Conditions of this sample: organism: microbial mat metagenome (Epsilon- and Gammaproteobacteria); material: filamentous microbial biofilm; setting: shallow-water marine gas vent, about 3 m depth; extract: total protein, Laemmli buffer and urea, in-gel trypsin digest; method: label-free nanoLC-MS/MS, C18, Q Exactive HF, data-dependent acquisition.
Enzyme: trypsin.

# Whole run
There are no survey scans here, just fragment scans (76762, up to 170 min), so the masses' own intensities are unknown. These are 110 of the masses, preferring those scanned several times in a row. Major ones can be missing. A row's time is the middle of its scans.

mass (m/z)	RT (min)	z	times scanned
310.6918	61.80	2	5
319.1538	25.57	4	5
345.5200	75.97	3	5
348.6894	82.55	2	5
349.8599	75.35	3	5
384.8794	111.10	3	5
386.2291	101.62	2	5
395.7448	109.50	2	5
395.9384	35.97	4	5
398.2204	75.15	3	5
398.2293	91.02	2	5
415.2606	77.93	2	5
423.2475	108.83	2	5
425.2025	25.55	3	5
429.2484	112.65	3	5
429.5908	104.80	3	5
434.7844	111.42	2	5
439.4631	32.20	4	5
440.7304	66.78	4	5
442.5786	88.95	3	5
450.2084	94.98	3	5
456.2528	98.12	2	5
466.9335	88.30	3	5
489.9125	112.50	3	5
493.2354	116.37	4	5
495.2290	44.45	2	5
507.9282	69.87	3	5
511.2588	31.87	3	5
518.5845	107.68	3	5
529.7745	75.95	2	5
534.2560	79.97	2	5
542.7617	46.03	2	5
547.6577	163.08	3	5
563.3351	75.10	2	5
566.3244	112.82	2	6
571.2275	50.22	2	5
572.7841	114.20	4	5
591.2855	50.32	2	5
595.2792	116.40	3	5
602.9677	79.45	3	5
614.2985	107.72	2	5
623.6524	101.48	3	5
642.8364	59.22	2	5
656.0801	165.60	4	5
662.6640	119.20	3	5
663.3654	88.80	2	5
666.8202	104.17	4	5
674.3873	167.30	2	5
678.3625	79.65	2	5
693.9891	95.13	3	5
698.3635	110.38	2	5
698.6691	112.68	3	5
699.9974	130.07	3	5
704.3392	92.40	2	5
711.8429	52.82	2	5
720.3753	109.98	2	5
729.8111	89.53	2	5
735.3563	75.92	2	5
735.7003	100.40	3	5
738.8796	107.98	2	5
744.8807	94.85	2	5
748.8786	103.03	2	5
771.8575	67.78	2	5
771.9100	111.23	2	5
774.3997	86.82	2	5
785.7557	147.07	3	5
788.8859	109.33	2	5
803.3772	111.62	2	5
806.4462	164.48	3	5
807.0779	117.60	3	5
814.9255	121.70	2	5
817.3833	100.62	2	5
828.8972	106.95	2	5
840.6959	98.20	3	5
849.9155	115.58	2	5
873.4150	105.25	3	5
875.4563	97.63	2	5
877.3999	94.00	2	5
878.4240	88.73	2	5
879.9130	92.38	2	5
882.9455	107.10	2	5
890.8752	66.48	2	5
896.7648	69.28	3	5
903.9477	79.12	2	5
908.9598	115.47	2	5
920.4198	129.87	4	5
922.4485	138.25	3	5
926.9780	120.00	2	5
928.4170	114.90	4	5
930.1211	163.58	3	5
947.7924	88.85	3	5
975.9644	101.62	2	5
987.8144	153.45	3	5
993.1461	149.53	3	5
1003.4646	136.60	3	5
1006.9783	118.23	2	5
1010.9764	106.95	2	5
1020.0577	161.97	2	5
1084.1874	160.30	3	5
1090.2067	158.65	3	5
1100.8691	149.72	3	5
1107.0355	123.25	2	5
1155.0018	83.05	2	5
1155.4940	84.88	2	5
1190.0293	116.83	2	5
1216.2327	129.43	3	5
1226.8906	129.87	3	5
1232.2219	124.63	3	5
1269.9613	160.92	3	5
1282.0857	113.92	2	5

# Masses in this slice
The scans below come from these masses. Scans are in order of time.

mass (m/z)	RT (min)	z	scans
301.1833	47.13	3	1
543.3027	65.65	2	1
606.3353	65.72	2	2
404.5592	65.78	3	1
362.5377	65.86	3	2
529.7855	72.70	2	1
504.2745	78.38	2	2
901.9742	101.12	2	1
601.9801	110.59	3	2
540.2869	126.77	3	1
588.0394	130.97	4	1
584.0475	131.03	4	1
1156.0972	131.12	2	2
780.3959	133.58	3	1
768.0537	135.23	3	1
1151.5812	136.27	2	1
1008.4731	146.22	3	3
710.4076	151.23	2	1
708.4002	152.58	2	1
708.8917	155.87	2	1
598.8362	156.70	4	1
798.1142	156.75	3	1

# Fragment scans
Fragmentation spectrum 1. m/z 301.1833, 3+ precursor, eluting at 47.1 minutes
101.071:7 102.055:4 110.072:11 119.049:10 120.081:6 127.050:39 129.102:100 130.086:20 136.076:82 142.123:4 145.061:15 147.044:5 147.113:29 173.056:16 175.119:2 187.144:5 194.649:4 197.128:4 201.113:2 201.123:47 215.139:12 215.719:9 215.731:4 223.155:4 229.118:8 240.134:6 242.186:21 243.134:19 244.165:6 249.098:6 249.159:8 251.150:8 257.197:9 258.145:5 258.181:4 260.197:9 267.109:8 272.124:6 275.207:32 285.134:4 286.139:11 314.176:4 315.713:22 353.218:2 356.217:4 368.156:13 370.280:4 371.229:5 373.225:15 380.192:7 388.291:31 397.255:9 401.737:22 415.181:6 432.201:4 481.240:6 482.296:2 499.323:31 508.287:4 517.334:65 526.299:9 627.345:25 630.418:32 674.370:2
Possible identities:
1) VGDIELKK (0.98)
Fragment ions: imm. E (102.055) | a2 (129.102) | y1-NH3 (130.086) | int GD-CO (145.061) | y1 (147.113) | int GD (173.056) | y3^2 (194.649) | int DI-CO (201.123) | int IE-CO (215.139) | int DI (229.118) | int LK (242.186) | int IE (243.134) | y2-H2O (257.197) | y2-NH3 (258.181) | b3 (272.124) | y2 (275.207) | int GDI (286.139) | y5^2 (315.713) | int ELK-H2O (353.218) | int IEL (356.217) | y3-H2O (370.280) | int ELK (371.229) | y6^2 (373.225) | y3 (388.291) | y7^2 (401.737) | int GDIE (415.181) | y4-H2O (499.323) | y4 (517.334) | y5 (630.418)

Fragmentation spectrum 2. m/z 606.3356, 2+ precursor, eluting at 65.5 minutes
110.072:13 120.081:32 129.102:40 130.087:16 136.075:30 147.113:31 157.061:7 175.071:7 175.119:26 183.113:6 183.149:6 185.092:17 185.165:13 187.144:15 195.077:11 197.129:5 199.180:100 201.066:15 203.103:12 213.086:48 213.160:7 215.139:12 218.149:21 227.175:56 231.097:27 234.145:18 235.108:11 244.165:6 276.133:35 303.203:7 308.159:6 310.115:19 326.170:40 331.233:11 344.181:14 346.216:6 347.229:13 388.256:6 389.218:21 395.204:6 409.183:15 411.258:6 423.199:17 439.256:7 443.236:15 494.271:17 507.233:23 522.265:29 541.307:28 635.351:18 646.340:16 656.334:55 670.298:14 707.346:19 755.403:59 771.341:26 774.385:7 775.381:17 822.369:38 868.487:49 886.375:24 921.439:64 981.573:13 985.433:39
Possible identities:
1) ETILVDGHISK (0.99)
Fragment ions: imm. H (110.072) | y1-H2O (129.102) | y1-NH3 (130.087) | y1 (147.113) | a2 (203.103) | b2-H2O (213.086) | b2 (231.097) | y2 (234.145) | int DGH (310.115) | b3-H2O (326.170) | b3 (344.181) | y3 (347.229) | int GHIS (395.204) | int VDGH (409.183) | int DGHI (423.199) | b4-H2O (439.256) | y5 (541.307) | y6 (656.334) | y7 (755.403) | y8 (868.487) | y9 (981.573)

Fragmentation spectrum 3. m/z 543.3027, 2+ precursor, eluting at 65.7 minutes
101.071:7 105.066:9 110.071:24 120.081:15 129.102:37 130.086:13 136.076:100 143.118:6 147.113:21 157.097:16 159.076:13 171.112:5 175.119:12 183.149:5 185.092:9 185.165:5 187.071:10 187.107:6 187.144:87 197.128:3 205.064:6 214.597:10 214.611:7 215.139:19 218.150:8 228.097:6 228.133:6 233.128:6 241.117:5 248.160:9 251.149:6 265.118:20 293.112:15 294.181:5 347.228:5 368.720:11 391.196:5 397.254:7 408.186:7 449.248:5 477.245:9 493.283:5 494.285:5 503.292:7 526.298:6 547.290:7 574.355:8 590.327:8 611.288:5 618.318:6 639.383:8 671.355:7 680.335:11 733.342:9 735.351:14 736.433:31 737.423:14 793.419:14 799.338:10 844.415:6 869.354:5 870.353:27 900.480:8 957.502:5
Possible identities:
1) VSYPIEHIK (0.99)
Fragment ions: imm. H (110.071) | y1-H2O (129.102) | y1-NH3 (130.086) | imm. Y (136.076) | y1 (147.113) | b2 (187.107) | y6^2 (368.720) | y3 (397.254) | int PIEH (477.245) | y4 (526.298) | int PIEHI (590.327) | y5 (639.383) | y6 (736.433)

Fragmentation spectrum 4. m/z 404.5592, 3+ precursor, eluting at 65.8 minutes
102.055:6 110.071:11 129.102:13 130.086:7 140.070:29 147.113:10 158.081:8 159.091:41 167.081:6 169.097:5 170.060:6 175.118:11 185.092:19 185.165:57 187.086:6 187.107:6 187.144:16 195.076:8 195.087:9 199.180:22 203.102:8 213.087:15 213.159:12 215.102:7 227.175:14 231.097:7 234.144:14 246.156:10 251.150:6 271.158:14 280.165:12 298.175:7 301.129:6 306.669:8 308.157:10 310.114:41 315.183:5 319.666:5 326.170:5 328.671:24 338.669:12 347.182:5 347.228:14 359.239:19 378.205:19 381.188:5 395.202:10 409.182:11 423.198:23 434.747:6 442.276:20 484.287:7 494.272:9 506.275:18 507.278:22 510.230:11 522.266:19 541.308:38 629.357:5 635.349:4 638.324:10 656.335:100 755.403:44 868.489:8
The same neutral mass as scan 2, in a different charge state and at about the same time. Recurring here: that scan's b2, y1, y2, y3, y5, y6, y7 and y8.
Possible identities:
1) ETILVDGHISK (0.99)
Fragment ions: a1 (102.055) | imm. H (110.071) | y1-H2O (129.102) | y1-NH3 (130.086) | y1 (147.113) | a2 (203.102) | b2-H2O (213.087) | b2 (231.097) | y2 (234.144) | y5^2 (271.158) | int DGH (310.114) | y6-H2O^2 (319.666) | b3-H2O (326.170) | y6^2 (328.671) | y3 (347.228) | y7^2 (378.205) | int GHIS (395.202) | int VDGH (409.182) | int DGHI (423.198) | y8^2 (434.747) | y4 (484.287) | y5 (541.308) | y6-H2O (638.324) | y6 (656.335) | y7 (755.403) | y8 (868.489)

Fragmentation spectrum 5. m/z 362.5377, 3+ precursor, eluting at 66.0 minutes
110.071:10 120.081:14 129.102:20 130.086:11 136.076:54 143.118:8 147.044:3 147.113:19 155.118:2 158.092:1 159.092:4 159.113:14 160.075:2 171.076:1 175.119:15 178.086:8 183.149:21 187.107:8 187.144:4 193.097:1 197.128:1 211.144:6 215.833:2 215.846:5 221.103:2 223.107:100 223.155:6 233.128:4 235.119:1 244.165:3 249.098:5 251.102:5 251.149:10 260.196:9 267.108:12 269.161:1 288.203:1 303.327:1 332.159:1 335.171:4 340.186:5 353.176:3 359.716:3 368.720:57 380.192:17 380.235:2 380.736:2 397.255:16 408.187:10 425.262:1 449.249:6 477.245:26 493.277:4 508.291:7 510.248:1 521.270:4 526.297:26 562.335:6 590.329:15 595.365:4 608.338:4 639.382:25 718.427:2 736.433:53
Same neutral mass as scan 3, at another charge and at about the same time. Recurring here: that scan's b2, y1, y3, y4, y5, y6 and y6^2.
Possible identities:
1) VSYPIEHIK (0.99)
Fragment ions: imm. H (110.071) | y1-H2O (129.102) | y1-NH3 (130.086) | imm. Y (136.076) | y1 (147.113) | a2 (159.113) | int PI-CO (183.149) | b2 (187.107) | int PI (211.144) | int SY-CO (223.107) | int HI-CO (223.155) | int EH-H2O (249.098) | int SY (251.102) | int HI (251.149) | y2 (260.196) | int EH (267.108) | b3-H2O (332.159) | int PIE (340.186) | y6-H2O^2 (359.716) | y6^2 (368.720) | int IEH (380.192) | y3 (397.255) | int PIEH (477.245) | int IEHI (493.277) | y4-H2O (508.291) | y4 (526.297) | int PIEHI (590.329) | y5 (639.382) | y6-H2O (718.427) | y6 (736.433)

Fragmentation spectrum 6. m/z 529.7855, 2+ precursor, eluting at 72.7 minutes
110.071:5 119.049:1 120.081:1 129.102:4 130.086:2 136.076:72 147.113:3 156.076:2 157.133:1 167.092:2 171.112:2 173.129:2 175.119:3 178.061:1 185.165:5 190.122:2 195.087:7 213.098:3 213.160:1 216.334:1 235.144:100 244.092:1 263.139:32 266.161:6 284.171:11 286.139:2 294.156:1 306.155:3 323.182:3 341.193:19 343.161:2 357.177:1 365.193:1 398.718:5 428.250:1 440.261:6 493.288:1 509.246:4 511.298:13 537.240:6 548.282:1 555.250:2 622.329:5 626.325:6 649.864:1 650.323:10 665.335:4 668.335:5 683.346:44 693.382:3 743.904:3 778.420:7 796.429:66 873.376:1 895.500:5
Possible identities:
1) YVIGDAVGHK (0.99)
Fragment ions: imm. H (110.071) | y1-H2O (129.102) | y1-NH3 (130.086) | imm. Y (136.076) | y1 (147.113) | int GH-CO (167.092) | int IG (171.112) | int VI-CO (185.165) | int GH (195.087) | int VI (213.160) | a2 (235.144) | int GDA (244.092) | b2 (263.139) | y2-H2O (266.161) | y2 (284.171) | int IGD (286.139) | int VGH (294.156) | y3-H2O (323.182) | y3 (341.193) | int GDAV (343.161) | int IGDA (357.177) | int AVGH (365.193) | y8^2 (398.718) | y4 (440.261) | y5 (511.298) | y6 (626.325) | y7-H2O (665.335) | y7 (683.346) | y8-H2O (778.420) | y8 (796.429) | y9 (895.500)

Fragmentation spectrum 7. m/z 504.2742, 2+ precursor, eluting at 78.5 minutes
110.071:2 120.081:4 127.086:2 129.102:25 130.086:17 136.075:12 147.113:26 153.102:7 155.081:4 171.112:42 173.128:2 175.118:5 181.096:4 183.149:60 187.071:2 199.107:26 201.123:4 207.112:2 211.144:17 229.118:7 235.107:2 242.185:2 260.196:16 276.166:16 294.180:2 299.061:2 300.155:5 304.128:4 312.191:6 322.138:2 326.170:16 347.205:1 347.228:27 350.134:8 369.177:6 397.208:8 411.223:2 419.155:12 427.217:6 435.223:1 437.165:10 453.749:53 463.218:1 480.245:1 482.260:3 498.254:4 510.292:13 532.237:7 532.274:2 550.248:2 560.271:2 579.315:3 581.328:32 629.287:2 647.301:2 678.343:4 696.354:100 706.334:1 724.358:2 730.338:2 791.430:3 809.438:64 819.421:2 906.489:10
Possible identities:
1) TPIDSTVFK (0.99)
Fragment ions: imm. F (120.081) | y1-H2O (129.102) | y1-NH3 (130.086) | y1 (147.113) | a2 (171.112) | int TV-CO (173.128) | b2-H2O (181.096) | int PI-CO (183.149) | b2 (199.107) | int TV (201.123) | int PI (211.144) | int ID (229.118) | y2 (294.180) | b3 (312.191) | int PID (326.170) | b4 (427.217) | int STVF (435.223) | y8^2 (453.749) | y5 (581.328) | y6-H2O (678.343) | y6 (696.354) | y7-H2O (791.430) | y7 (809.438) | y8 (906.489)

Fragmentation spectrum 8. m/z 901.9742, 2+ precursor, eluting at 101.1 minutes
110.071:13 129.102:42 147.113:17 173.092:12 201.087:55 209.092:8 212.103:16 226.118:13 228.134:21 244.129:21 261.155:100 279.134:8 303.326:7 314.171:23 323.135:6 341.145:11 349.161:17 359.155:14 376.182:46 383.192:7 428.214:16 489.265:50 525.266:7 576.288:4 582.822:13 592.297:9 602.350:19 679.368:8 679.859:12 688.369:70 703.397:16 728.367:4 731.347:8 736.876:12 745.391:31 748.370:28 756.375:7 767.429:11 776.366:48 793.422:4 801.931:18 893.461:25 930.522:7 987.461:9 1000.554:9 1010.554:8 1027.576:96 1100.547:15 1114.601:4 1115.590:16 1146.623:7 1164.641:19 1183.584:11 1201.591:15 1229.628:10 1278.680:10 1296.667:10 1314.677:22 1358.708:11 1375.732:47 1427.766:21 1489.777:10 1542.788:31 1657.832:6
Possible identities:
1) AEINPNHPNLTILDNK (0.99)
Fragment ions: imm. H (110.071) | y1-H2O (129.102) | y1 (147.113) | a2 (173.092) | b2 (201.087) | int NP (212.103) | int IN (228.134) | y2-NH3 (244.129) | y2 (261.155) | b3 (314.171) | int PNH (349.161) | y3-NH3 (359.155) | y3 (376.182) | b4 (428.214) | y4 (489.265) | b5 (525.266) | y10^2 (582.822) | b11-H2O^2 (592.297) | y5 (602.350) | y12-H2O^2 (679.368) | y12-NH3^2 (679.859) | y12^2 (688.369) | y6 (703.397) | y13-NH3^2 (736.876) | y13^2 (745.391) | a7 (748.370) | b7 (776.366) | y14-NH3^2 (793.422) | y14^2 (801.931) | precursor-NH3^2 (893.461) | y8 (930.522) | b9 (987.461) | y9-NH3 (1010.554) | y9 (1027.576) | b10 (1100.547) | y10-H2O (1146.623) | y10 (1164.641) | b11-H2O (1183.584) | b11 (1201.591) | y11 (1278.680) | b12-H2O (1296.667) | b12 (1314.677) | y12-NH3 (1358.708) | y12 (1375.732) | b13 (1427.766) | y13 (1489.777) | b14 (1542.788)

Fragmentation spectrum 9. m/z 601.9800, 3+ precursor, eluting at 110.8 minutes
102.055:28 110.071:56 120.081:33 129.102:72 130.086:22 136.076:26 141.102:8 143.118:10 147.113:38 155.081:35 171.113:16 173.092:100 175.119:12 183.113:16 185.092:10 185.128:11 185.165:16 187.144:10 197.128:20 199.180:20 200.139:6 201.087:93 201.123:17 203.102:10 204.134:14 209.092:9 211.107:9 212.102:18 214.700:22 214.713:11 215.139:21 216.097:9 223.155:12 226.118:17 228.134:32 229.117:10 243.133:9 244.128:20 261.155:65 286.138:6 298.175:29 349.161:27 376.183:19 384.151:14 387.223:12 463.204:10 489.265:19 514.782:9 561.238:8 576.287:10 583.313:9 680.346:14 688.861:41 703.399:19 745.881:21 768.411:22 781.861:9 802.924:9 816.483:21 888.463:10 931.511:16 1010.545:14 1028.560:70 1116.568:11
Against scan 8, the neutral mass is about 0.98 Da heavier. Recurring here: that scan's b2, y1, y2, y3, y4 and y6. Shifted by that mass, divided by the ion's charge: that scan's y8 to 931.511, y9 to 1028.560, y10^2 to 583.313, y12^2 to 688.861, y13^2 to 745.881.
Possible identities:
1) AEINPNHPN[+0.9840]LTILDNK (0.99)
Fragment ions: imm. E (102.055) | imm. H (110.071) | y1-H2O (129.102) | y1-NH3 (130.086) | y1 (147.113) | a2 (173.092) | int LT-CO (187.144) | int LT-H2O (197.128) | int IN-CO (200.139) | b2 (201.087) | int N[+0.9840]L-CO (201.123) | int NP (212.102) | int LT (215.139) | int IN (228.134) | int N[+0.9840]L (229.117) | int EI (243.133) | y2-NH3 (244.128) | y2 (261.155) | int PNH (349.161) | y3 (376.183) | int NPNH (463.204) | y4 (489.265) | y9^2 (514.782) | int PNHPN[+0.9840] (561.238) | y10^2 (583.313) | y12-NH3^2 (680.346) | y12^2 (688.861) | y6 (703.399) | y13^2 (745.881) | y7 (816.483) | y8 (931.511) | y9-H2O (1010.545) | y9 (1028.560)

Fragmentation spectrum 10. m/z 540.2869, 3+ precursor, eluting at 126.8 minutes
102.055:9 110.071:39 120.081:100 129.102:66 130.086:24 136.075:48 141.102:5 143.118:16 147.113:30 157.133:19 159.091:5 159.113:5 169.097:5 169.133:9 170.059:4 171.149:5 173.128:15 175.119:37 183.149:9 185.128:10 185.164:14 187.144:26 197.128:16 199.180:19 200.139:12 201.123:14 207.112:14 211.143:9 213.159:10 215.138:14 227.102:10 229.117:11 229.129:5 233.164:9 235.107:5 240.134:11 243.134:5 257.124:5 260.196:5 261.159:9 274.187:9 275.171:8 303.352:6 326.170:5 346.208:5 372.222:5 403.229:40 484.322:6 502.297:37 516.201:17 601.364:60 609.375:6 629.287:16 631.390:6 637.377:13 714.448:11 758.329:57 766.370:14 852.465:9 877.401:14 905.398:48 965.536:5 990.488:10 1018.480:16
Possible identities:
1) DRN[+0.9840]EIEFIVVGAGAK (0.95)
Fragment ions: imm. E (102.055) | imm. F (120.081) | y1-H2O (129.102) | y1-NH3 (130.086) | y1 (147.113) | int IV-CO (185.164) | y2-H2O (200.139) | y2-NH3 (201.123) | int IV (213.159) | int EI-CO (215.138) | int FI-CO (233.164) | int EI (243.134) | int GAGA (257.124) | int FI (261.159) | y3 (275.171) | y4 (346.208) | y5 (403.229) | y6 (502.297) | b4 (516.201) | y7 (601.364) | b5 (629.287) | y8 (714.448) | b6 (758.329) | a7 (877.401) | b7 (905.398) | a8 (990.488) | b8 (1018.480)

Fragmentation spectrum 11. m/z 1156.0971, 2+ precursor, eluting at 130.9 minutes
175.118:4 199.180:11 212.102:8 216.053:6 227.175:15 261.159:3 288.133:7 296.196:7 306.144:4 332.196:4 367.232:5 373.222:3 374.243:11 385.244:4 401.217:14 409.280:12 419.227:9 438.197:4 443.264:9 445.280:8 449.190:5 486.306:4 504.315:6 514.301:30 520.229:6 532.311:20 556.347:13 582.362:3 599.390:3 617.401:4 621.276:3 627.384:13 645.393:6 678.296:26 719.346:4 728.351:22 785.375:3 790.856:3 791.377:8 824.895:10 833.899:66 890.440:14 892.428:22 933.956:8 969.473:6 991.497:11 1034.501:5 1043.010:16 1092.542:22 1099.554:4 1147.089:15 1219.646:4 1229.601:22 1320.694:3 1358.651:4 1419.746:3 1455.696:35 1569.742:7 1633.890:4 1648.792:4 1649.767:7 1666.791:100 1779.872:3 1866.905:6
Possible identities:
1) IIFASLPNPEHTVTIGTAGC[+57.0215]GR (0.99)
Fragment ions: y1 (175.118) | a2 (199.180) | int PN (212.102) | b2 (227.175) | int IF (261.159) | int FAS-H2O (288.133) | int FAS (306.144) | int IFA (332.196) | b3 (374.243) | int IFAS (419.227) | int PNPE (438.197) | b4 (445.280) | y4 (449.190) | a5 (504.315) | b5-H2O (514.301) | y5 (520.229) | b5 (532.311) | a6 (617.401) | y6 (621.276) | b6-H2O (627.384) | b6 (645.393) | y7 (678.296) | y14-H2O^2 (719.346) | y14^2 (728.351) | y15^2 (785.375) | y8 (791.377) | y16-H2O^2 (824.895) | y16^2 (833.899) | y17^2 (890.440) | y9 (892.428) | y18^2 (933.956) | y19^2 (969.473) | y10 (991.497) | y20-NH3^2 (1034.501) | y20^2 (1043.010) | y11 (1092.542) | y21^2 (1099.554) | precursor-H2O^2 (1147.089) | b11 (1219.646) | y12 (1229.601) | b12 (1320.694) | y13 (1358.651) | b13 (1419.746) | y14 (1455.696) | y15 (1569.742) | b15 (1633.890) | y16-H2O (1648.792) | y16-NH3 (1649.767) | y16 (1666.791) | y17 (1779.872) | y18 (1866.905)

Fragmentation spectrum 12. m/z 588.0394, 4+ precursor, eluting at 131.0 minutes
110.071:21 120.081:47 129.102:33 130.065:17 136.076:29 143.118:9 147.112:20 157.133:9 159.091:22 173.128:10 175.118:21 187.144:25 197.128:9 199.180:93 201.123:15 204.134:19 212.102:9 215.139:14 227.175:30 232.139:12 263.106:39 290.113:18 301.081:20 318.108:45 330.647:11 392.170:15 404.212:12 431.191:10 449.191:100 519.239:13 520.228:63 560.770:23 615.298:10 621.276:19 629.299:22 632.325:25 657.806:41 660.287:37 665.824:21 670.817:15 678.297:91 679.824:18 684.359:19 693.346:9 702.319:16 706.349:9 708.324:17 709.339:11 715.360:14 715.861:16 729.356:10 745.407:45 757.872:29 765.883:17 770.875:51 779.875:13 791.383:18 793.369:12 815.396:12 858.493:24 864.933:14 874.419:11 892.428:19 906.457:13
Relative to scan 11, the neutral mass is about 37.95 Da heavier. Shared peaks include scan 11's b2, y1, y4, y5, y6, y7, y8 and y9.
Possible identities:
1) IIFASLPNPEHTVTIGTAGC[+57.0215]GR and a calcium ion in place of two protons (+37.947 Da), position not fixed by the fragments (0.90)
Fragment ions: imm. H (110.071) | imm. F (120.081) | int SL-CO (173.128) | y1 (175.118) | int TI-CO (187.144) | int TI-H2O (197.128) | a2 (199.180) | int SL (201.123) | int PN (212.102) | int TI (215.139) | b2 (227.175) | y2 (232.139) | y7-H2O^2 (330.647) | y3 (392.170) | y4 (449.191) | y5 (520.228) | y12^2 (615.298) | y6 (621.276) | b11^2 (629.299) | y7-H2O (660.287) | b12-H2O^2 (670.817) | y7 (678.297) | b12^2 (679.824) | y20^3 (708.324) | b13^2 (729.356) | b14-H2O^2 (770.875) | b14^2 (779.875) | y8 (791.383) | b16^2 (864.933) | y9-H2O (874.419) | y9 (892.428) | b17-H2O^2 (906.457)

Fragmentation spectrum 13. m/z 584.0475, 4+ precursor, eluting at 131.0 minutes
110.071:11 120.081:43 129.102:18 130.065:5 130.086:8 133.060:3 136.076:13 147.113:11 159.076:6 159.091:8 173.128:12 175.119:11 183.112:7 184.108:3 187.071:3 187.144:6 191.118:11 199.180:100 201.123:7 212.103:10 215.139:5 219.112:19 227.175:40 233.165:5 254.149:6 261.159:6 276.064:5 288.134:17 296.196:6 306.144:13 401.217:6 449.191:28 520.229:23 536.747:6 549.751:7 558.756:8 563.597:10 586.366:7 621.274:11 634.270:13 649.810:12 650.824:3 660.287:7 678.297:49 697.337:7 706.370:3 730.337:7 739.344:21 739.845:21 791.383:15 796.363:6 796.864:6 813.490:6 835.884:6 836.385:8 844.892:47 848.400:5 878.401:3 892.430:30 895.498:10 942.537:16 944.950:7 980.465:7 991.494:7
Compared with scan 11, this peptide measures about 21.98 Da heavier. Recurring here: scan 11's y1, y4, y5, y6, y7, y8, y9 and y10. Shifted by that mass, divided by the ion's charge: scan 11's y14^2 to 739.344, y15^2 to 796.363, y16^2 to 844.892, y18^2 to 944.950, y19^2 to 980.465.
Possible identities:
1) IIFASLPNPEHTVTIGTAGC[+57.0215]GR and a sodium ion in place of a proton (+21.982 Da), position not fixed by the fragments (0.90)
Fragment ions: imm. H (110.071) | imm. F (120.081) | int AS (159.076) | int SL-CO (173.128) | y1 (175.119) | int SL-H2O (183.112) | int PN-CO (184.108) | int TI-CO (187.144) | int FA-CO (191.118) | a2 (199.180) | int SL (201.123) | int PN (212.103) | int TI (215.139) | int FA (219.112) | b2 (227.175) | int IF-CO (233.165) | int IF (261.159) | int FAS-H2O (288.134) | int FAS (306.144) | y4 (449.191) | y5 (520.229) | y16^3 (563.597) | y6 (621.274) | y7-H2O (660.287) | y7 (678.297) | y14-H2O^2 (730.337) | y14^2 (739.344) | y14^2 isotope (739.845) | y8 (791.383) | y15^2 (796.363) | y15^2 isotope (796.864) | y16-H2O^2 (835.884) | y16-NH3^2 (836.385) | y16^2 (844.892) | y9 (892.430) | y18^2 (944.950) | y19^2 (980.465) | y10 (991.494)

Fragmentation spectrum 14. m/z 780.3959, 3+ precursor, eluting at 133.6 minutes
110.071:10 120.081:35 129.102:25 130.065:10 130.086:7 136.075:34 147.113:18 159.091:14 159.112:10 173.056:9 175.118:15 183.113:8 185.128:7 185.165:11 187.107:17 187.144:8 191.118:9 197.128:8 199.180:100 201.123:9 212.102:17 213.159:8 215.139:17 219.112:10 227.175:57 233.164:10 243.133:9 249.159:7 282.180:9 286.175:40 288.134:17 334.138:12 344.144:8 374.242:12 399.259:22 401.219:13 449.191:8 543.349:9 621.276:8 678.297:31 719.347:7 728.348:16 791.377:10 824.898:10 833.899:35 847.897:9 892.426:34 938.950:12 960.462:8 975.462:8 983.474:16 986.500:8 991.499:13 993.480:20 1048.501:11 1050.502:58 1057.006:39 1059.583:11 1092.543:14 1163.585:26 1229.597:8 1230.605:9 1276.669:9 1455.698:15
Compared with scan 11, this peptide measures about 27.99 Da heavier. Recurring here: scan 11's y8, y9, y10, y11, y12, y14, y14^2 and y16^2. Moved by the same mass, divided by the ion's charge: scan 11's y19^2 to 983.474, y20^2 to 1057.006.
Possible identities:
1) IIFAS[+27.9949]LPNPEHTVTIGTAGC[+57.0215]GR (0.85)
Fragment ions: imm. H (110.071) | imm. F (120.081) | y1 (175.118) | int TV-H2O (183.113) | int TI-CO (187.144) | int FA-CO (191.118) | int TI-H2O (197.128) | a2 (199.180) | int TV (201.123) | int PN (212.102) | int TI (215.139) | int FA (219.112) | b2 (227.175) | int FAS[+27.9949] (334.138) | b3 (374.242) | y4 (449.191) | y6 (621.276) | y7 (678.297) | y14-H2O^2 (719.347) | y14^2 (728.348) | y8 (791.377) | y16-H2O^2 (824.898) | y16^2 (833.899) | y9 (892.426) | y18-H2O^2 (938.950) | y19^2 (983.474) | y10 (991.499) | y20-NH3^2 (1048.501) | y20^2 (1057.006) | y11 (1092.543) | y12 (1229.597) | b11-NH3 (1230.605) | y14 (1455.698)

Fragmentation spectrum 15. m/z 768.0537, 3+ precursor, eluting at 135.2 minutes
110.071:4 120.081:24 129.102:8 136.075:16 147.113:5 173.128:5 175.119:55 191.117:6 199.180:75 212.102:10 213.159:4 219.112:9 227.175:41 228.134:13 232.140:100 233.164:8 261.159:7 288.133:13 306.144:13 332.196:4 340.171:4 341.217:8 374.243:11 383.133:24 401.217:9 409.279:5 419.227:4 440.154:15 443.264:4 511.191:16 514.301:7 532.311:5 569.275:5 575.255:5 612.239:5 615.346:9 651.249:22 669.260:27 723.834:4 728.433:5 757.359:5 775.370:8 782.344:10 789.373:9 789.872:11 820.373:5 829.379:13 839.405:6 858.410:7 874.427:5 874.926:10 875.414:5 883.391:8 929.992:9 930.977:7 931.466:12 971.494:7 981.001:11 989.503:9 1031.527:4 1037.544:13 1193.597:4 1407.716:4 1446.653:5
Compared with scan 11, the neutral mass is about 9.04 Da lighter. Shared peaks include that scan's b2, b3, b5 and y1. Moved by the same mass: that scan's y4 to 440.154, y5 to 511.191, y6 to 612.239, y7 to 669.260, y8 to 782.344.
Possible identities:
1) IIFASLPNPEHTVTIGTAGC[+47.9847]GR (0.90)
Fragment ions: imm. H (110.071) | imm. F (120.081) | y1 (175.119) | int FA-CO (191.117) | a2 (199.180) | int PN (212.102) | int FA (219.112) | b2 (227.175) | y2 (232.140) | int IF-CO (233.164) | int IF (261.159) | int FAS-H2O (288.133) | int FAS (306.144) | int IFA (332.196) | b3 (374.243) | y3 (383.133) | int IFAS (419.227) | y4 (440.154) | y5 (511.191) | b5-H2O (514.301) | b5 (532.311) | int PNPEH (575.255) | y6 (612.239) | y7-H2O (651.249) | y7 (669.260) | y14^2 (723.834) | y8 (782.344) | y16-H2O^2 (820.373) | y16^2 (829.379) | y9 (883.391) | y14 (1446.653)

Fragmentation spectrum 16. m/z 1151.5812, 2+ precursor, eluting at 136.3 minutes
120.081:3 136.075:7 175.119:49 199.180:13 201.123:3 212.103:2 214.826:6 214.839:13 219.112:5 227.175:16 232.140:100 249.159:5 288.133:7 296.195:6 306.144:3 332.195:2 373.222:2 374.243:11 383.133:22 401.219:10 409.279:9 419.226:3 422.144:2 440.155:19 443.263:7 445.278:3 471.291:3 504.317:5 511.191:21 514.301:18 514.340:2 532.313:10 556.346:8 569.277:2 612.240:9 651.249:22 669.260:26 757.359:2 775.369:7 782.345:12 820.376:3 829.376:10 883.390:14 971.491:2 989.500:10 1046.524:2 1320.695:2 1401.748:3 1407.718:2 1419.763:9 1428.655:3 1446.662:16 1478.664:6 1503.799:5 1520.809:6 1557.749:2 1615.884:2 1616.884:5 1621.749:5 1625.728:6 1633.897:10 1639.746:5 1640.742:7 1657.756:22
Same neutral mass as scan 15, at another charge. The peaks in common include that scan's y4, y5, y6, y7, y8, y9, y14 and y16^2.
Possible identities:
1) IIFASLPNPEHTVTIGTAGC[+47.9847]GR (0.85)
Fragment ions: imm. F (120.081) | y1 (175.119) | a2 (199.180) | int SL (201.123) | int PN (212.103) | int FA (219.112) | b2 (227.175) | y2 (232.140) | int FAS-H2O (288.133) | int FAS (306.144) | int IFA (332.195) | b3 (374.243) | y3 (383.133) | int IFAS (419.226) | y4-H2O (422.144) | y4 (440.155) | b4 (445.278) | a5 (504.317) | y5 (511.191) | b5-H2O (514.301) | b5 (532.313) | y6 (612.240) | y7-H2O (651.249) | y7 (669.260) | y8 (782.345) | y16-H2O^2 (820.376) | y16^2 (829.376) | y9 (883.390) | b12 (1320.695) | b13-H2O (1401.748) | b13 (1419.763) | y14-H2O (1428.655) | y14 (1446.662) | b14 (1520.809) | b15-H2O (1615.884) | b15 (1633.897) | y16-H2O (1639.746) | y16-NH3 (1640.742) | y16 (1657.756)

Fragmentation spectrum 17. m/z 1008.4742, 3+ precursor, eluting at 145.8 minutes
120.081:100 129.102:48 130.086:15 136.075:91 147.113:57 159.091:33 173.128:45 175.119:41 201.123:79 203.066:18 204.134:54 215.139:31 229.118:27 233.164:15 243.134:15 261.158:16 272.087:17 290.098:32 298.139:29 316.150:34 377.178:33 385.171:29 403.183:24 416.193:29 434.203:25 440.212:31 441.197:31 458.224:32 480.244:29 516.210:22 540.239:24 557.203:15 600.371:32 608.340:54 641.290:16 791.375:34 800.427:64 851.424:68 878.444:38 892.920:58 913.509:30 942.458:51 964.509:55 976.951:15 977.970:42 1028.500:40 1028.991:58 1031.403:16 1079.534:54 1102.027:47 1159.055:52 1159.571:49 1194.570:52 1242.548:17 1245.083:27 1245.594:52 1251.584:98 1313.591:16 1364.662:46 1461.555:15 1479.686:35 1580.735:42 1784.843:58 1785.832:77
Possible identities:
1) IYANEGIAQVLFLQGDEQC[+57.0215]ETTYSDR with an M+3 precursor (0.60)
Fragment ions: imm. F (120.081) | imm. Y (136.075) | y1 (175.119) | y3 (377.178) | y8^2 (516.210) | y4 (540.239) | y5 (641.290) | b9-H2O (942.458) | y8 (1031.403)

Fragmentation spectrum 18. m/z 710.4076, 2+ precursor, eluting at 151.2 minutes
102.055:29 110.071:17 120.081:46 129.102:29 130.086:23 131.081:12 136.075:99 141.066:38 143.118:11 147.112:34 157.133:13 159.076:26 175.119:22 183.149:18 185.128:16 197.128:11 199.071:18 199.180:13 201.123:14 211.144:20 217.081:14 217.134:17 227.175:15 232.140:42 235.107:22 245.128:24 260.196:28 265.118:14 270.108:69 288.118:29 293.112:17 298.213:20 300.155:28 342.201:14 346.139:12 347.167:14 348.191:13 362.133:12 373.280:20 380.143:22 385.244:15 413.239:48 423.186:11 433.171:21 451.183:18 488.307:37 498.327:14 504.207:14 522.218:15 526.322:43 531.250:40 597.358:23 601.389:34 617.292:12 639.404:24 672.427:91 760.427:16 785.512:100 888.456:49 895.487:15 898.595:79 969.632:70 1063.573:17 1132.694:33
Possible identities:
1) ASEYALLALDIIK (0.99)
Fragment ions: imm. E (102.055) | y1-H2O (129.102) | y1-NH3 (130.086) | a2 (131.081) | imm. Y (136.075) | b2-H2O (141.066) | y1 (147.112) | int AL-CO (157.133) | b2 (159.076) | int AL (185.128) | int SE-H2O (199.071) | int LL-CO (199.180) | int SE (217.081) | int LL (227.175) | int YA (235.107) | y2 (260.196) | int EY-CO (265.118) | b3-H2O (270.108) | b3 (288.118) | int EY (293.112) | int ALL (298.213) | int ALD (300.155) | int LDI (342.201) | int YAL (348.191) | int SEY-H2O (362.133) | y3 (373.280) | int SEY (380.143) | int LALD (413.239) | a4 (423.186) | b4-H2O (433.171) | b4 (451.183) | y4 (488.307) | b5-H2O (504.207) | b5 (522.218) | y5 (601.389) | b6-H2O (617.292) | y6 (672.427) | y7 (785.512) | y8 (898.595) | y9 (969.632) | y10 (1132.694)

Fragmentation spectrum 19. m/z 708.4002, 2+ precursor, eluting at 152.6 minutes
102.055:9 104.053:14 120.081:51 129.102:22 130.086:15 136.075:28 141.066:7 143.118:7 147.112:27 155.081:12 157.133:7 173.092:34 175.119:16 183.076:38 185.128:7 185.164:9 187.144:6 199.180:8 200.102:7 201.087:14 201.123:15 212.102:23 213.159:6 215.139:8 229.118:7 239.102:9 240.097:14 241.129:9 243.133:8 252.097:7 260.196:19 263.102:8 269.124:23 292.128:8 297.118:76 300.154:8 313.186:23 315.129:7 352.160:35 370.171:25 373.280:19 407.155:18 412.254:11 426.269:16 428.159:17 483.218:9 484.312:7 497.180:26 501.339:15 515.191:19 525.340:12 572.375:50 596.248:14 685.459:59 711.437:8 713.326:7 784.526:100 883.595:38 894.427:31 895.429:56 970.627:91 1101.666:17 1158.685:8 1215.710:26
Possible identities:
1) EAGGMSVVIAQLLK (0.99)
Fragment ions: a1 (102.055) | imm. M (104.053) | y1-H2O (129.102) | y1-NH3 (130.086) | y1 (147.112) | int IA-CO (157.133) | a2 (173.092) | b2-H2O (183.076) | int IA (185.128) | int VI-CO (185.164) | int AQ (200.102) | b2 (201.087) | int VI (213.159) | b3-H2O (240.097) | y2 (260.196) | b4-H2O (297.118) | int IAQ (313.186) | b4 (315.129) | y3 (373.280) | int VIAQ (412.254) | int IAQL (426.269) | b5-H2O (428.159) | y4-NH3 (484.312) | y4 (501.339) | b6-H2O (515.191) | y5 (572.375) | y6 (685.459) | b8-H2O (713.326) | y7 (784.526) | y8 (883.595) | y9 (970.627) | y10 (1101.666) | y11 (1158.685) | y12 (1215.710)

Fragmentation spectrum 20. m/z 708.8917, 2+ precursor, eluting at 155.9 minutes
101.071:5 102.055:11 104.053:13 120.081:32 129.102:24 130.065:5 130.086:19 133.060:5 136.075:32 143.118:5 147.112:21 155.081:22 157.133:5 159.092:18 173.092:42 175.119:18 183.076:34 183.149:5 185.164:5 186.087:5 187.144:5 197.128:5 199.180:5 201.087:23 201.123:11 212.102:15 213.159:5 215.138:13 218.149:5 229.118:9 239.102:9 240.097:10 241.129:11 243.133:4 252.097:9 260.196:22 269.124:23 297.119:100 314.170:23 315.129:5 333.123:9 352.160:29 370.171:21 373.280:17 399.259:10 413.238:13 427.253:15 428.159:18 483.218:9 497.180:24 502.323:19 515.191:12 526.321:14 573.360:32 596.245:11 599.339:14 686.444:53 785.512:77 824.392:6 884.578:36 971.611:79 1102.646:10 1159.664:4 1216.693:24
Compared with scan 19, this peptide measures about 0.98 Da heavier. Shared peaks include that scan's b2, b4, y1, y2 and y3. Moved by the same mass: scan 19's y4 to 502.323, y5 to 573.360, y6 to 686.444, y7 to 785.512, y8 to 884.578.
Possible identities:
1) EAGGMSVVIAQ[+0.9840]LLK (0.99)
Fragment ions: a1 (102.055) | imm. M (104.053) | y1-H2O (129.102) | y1-NH3 (130.086) | y1 (147.112) | a2 (173.092) | b2-H2O (183.076) | int VI-CO (185.164) | int AGG (186.087) | b2 (201.087) | int VI (213.159) | int Q[+0.9840]L-CO (215.138) | b3-H2O (240.097) | int Q[+0.9840]L (243.133) | y2 (260.196) | b4-H2O (297.119) | int IAQ[+0.9840] (314.170) | b4 (315.129) | int GGMS (333.123) | y3 (373.280) | int SVVI (399.259) | int VIAQ[+0.9840] (413.238) | int IAQ[+0.9840]L (427.253) | b5-H2O (428.159) | y4 (502.323) | b6-H2O (515.191) | y5 (573.360) | y6 (686.444) | y7 (785.512) | y8 (884.578) | y9 (971.611) | y10 (1102.646) | y11 (1159.664) | y12 (1216.693)

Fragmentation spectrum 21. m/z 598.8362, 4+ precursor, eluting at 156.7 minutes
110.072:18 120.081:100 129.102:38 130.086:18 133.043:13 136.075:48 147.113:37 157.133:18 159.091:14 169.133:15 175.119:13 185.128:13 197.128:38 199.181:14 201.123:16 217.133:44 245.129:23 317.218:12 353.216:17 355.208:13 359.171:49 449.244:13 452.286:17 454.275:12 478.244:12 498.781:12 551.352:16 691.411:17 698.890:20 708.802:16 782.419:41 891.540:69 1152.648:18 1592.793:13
Possible identities:
1) VPVGVVAC[+57.0215]ITPFNFPLNLVAHK (0.99)
Fragment ions: imm. H (110.072) | imm. F (120.081) | y1-H2O (129.102) | y1-NH3 (130.086) | imm. C(cam) (133.043) | y1 (147.113) | a2 (169.133) | b2 (197.128) | int PF-CO (217.133) | int PF (245.129) | b4 (353.216) | y3 (355.208) | int PFN (359.171) | b5 (452.286) | y4 (454.275) | b6 (551.352) | y12^2 (698.890) | b8 (782.419) | y8 (891.540) | y10 (1152.648)

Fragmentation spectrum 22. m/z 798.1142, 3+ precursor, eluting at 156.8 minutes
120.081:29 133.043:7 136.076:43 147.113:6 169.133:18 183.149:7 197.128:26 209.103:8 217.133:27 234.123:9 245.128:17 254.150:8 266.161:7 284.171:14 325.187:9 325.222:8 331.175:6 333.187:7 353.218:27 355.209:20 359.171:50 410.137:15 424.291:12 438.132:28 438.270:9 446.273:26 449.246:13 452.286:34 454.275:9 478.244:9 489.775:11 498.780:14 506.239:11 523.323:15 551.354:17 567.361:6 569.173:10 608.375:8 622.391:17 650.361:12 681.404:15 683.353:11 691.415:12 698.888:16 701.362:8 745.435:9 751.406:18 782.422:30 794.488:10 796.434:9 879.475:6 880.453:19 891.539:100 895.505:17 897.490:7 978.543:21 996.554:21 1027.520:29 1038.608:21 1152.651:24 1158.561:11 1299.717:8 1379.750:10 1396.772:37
Same neutral mass as scan 21, at another charge and at about the same time. Recurring here: that scan's b6, b8, y1, y3, y4, y8, y10 and y12^2.
Possible identities:
1) VPVGVVAC[+57.0215]ITPFNFPLNLVAHK (0.90)
2) PVVGVVAC[+57.0215]ITPFNFPLNLVAHK (0.10)
Fragment ions (first sequence): imm. F (120.081) | imm. C(cam) (133.043) | y1 (147.113) | a2 (169.133) | b2 (197.128) | int AH (209.103) | int PF-CO (217.133) | int PF (245.128) | int PVG (254.150) | y2-H2O (266.161) | y2 (284.171) | int PLN (325.187) | a4 (325.222) | b4 (353.218) | y3 (355.209) | int PFN (359.171) | a5 (424.291) | int PLNL (438.270) | y8^2 (446.273) | b5 (452.286) | y4 (454.275) | int PFNF (506.239) | int PVGVVA (523.323) | b6 (551.354) | y5 (567.361) | int PLNLVA (608.375) | b7 (622.391) | y11^2 (650.361) | y6 (681.404) | y12^2 (698.888) | b8 (782.422) | y7 (794.488) | y8 (891.539) | b9 (895.505) | b10-H2O (978.543) | b10 (996.554) | y9 (1038.608) | y10 (1152.651) | y11 (1299.717) | y12-NH3 (1379.750) | y12 (1396.772)

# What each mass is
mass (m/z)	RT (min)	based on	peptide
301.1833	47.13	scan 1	VGDIELKK
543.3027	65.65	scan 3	VSYPIEHIK
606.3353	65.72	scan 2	ETILVDGHISK
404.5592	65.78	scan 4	ETILVDGHISK
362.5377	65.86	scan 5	VSYPIEHIK
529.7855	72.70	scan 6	YVIGDAVGHK
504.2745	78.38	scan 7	TPIDSTVFK
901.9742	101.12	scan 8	AEINPNHPNLTILDNK
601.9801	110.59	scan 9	AEINPNHPN[+0.9840]LTILDNK
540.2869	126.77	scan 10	DRN[+0.9840]EIEFIVVGAGAK
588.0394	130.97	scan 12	IIFASLPNPEHTVTIGTAGC[+57.0215]GR with a calcium ion in place of two protons (+37.947 Da); the site is not settled
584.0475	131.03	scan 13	IIFASLPNPEHTVTIGTAGC[+57.0215]GR with a sodium ion in place of a proton (+21.982 Da) (unlocalised)
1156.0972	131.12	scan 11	IIFASLPNPEHTVTIGTAGC[+57.0215]GR
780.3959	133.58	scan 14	IIFAS[+27.9949]LPNPEHTVTIGTAGC[+57.0215]GR
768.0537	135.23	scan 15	IIFASLPNPEHTVTIGTAGC[+47.9847]GR
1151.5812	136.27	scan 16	IIFASLPNPEHTVTIGTAGC[+47.9847]GR
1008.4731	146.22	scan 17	IYANEGIAQVLFLQGDEQC[+57.0215]ETTYSDR with an M+3 precursor (uncertain)
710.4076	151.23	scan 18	ASEYALLALDIIK
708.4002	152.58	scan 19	EAGGMSVVIAQLLK
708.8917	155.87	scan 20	EAGGMSVVIAQ[+0.9840]LLK
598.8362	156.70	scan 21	VPVGVVAC[+57.0215]ITPFNFPLNLVAHK
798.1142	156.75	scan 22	VPVGVVAC[+57.0215]ITPFNFPLNLVAHK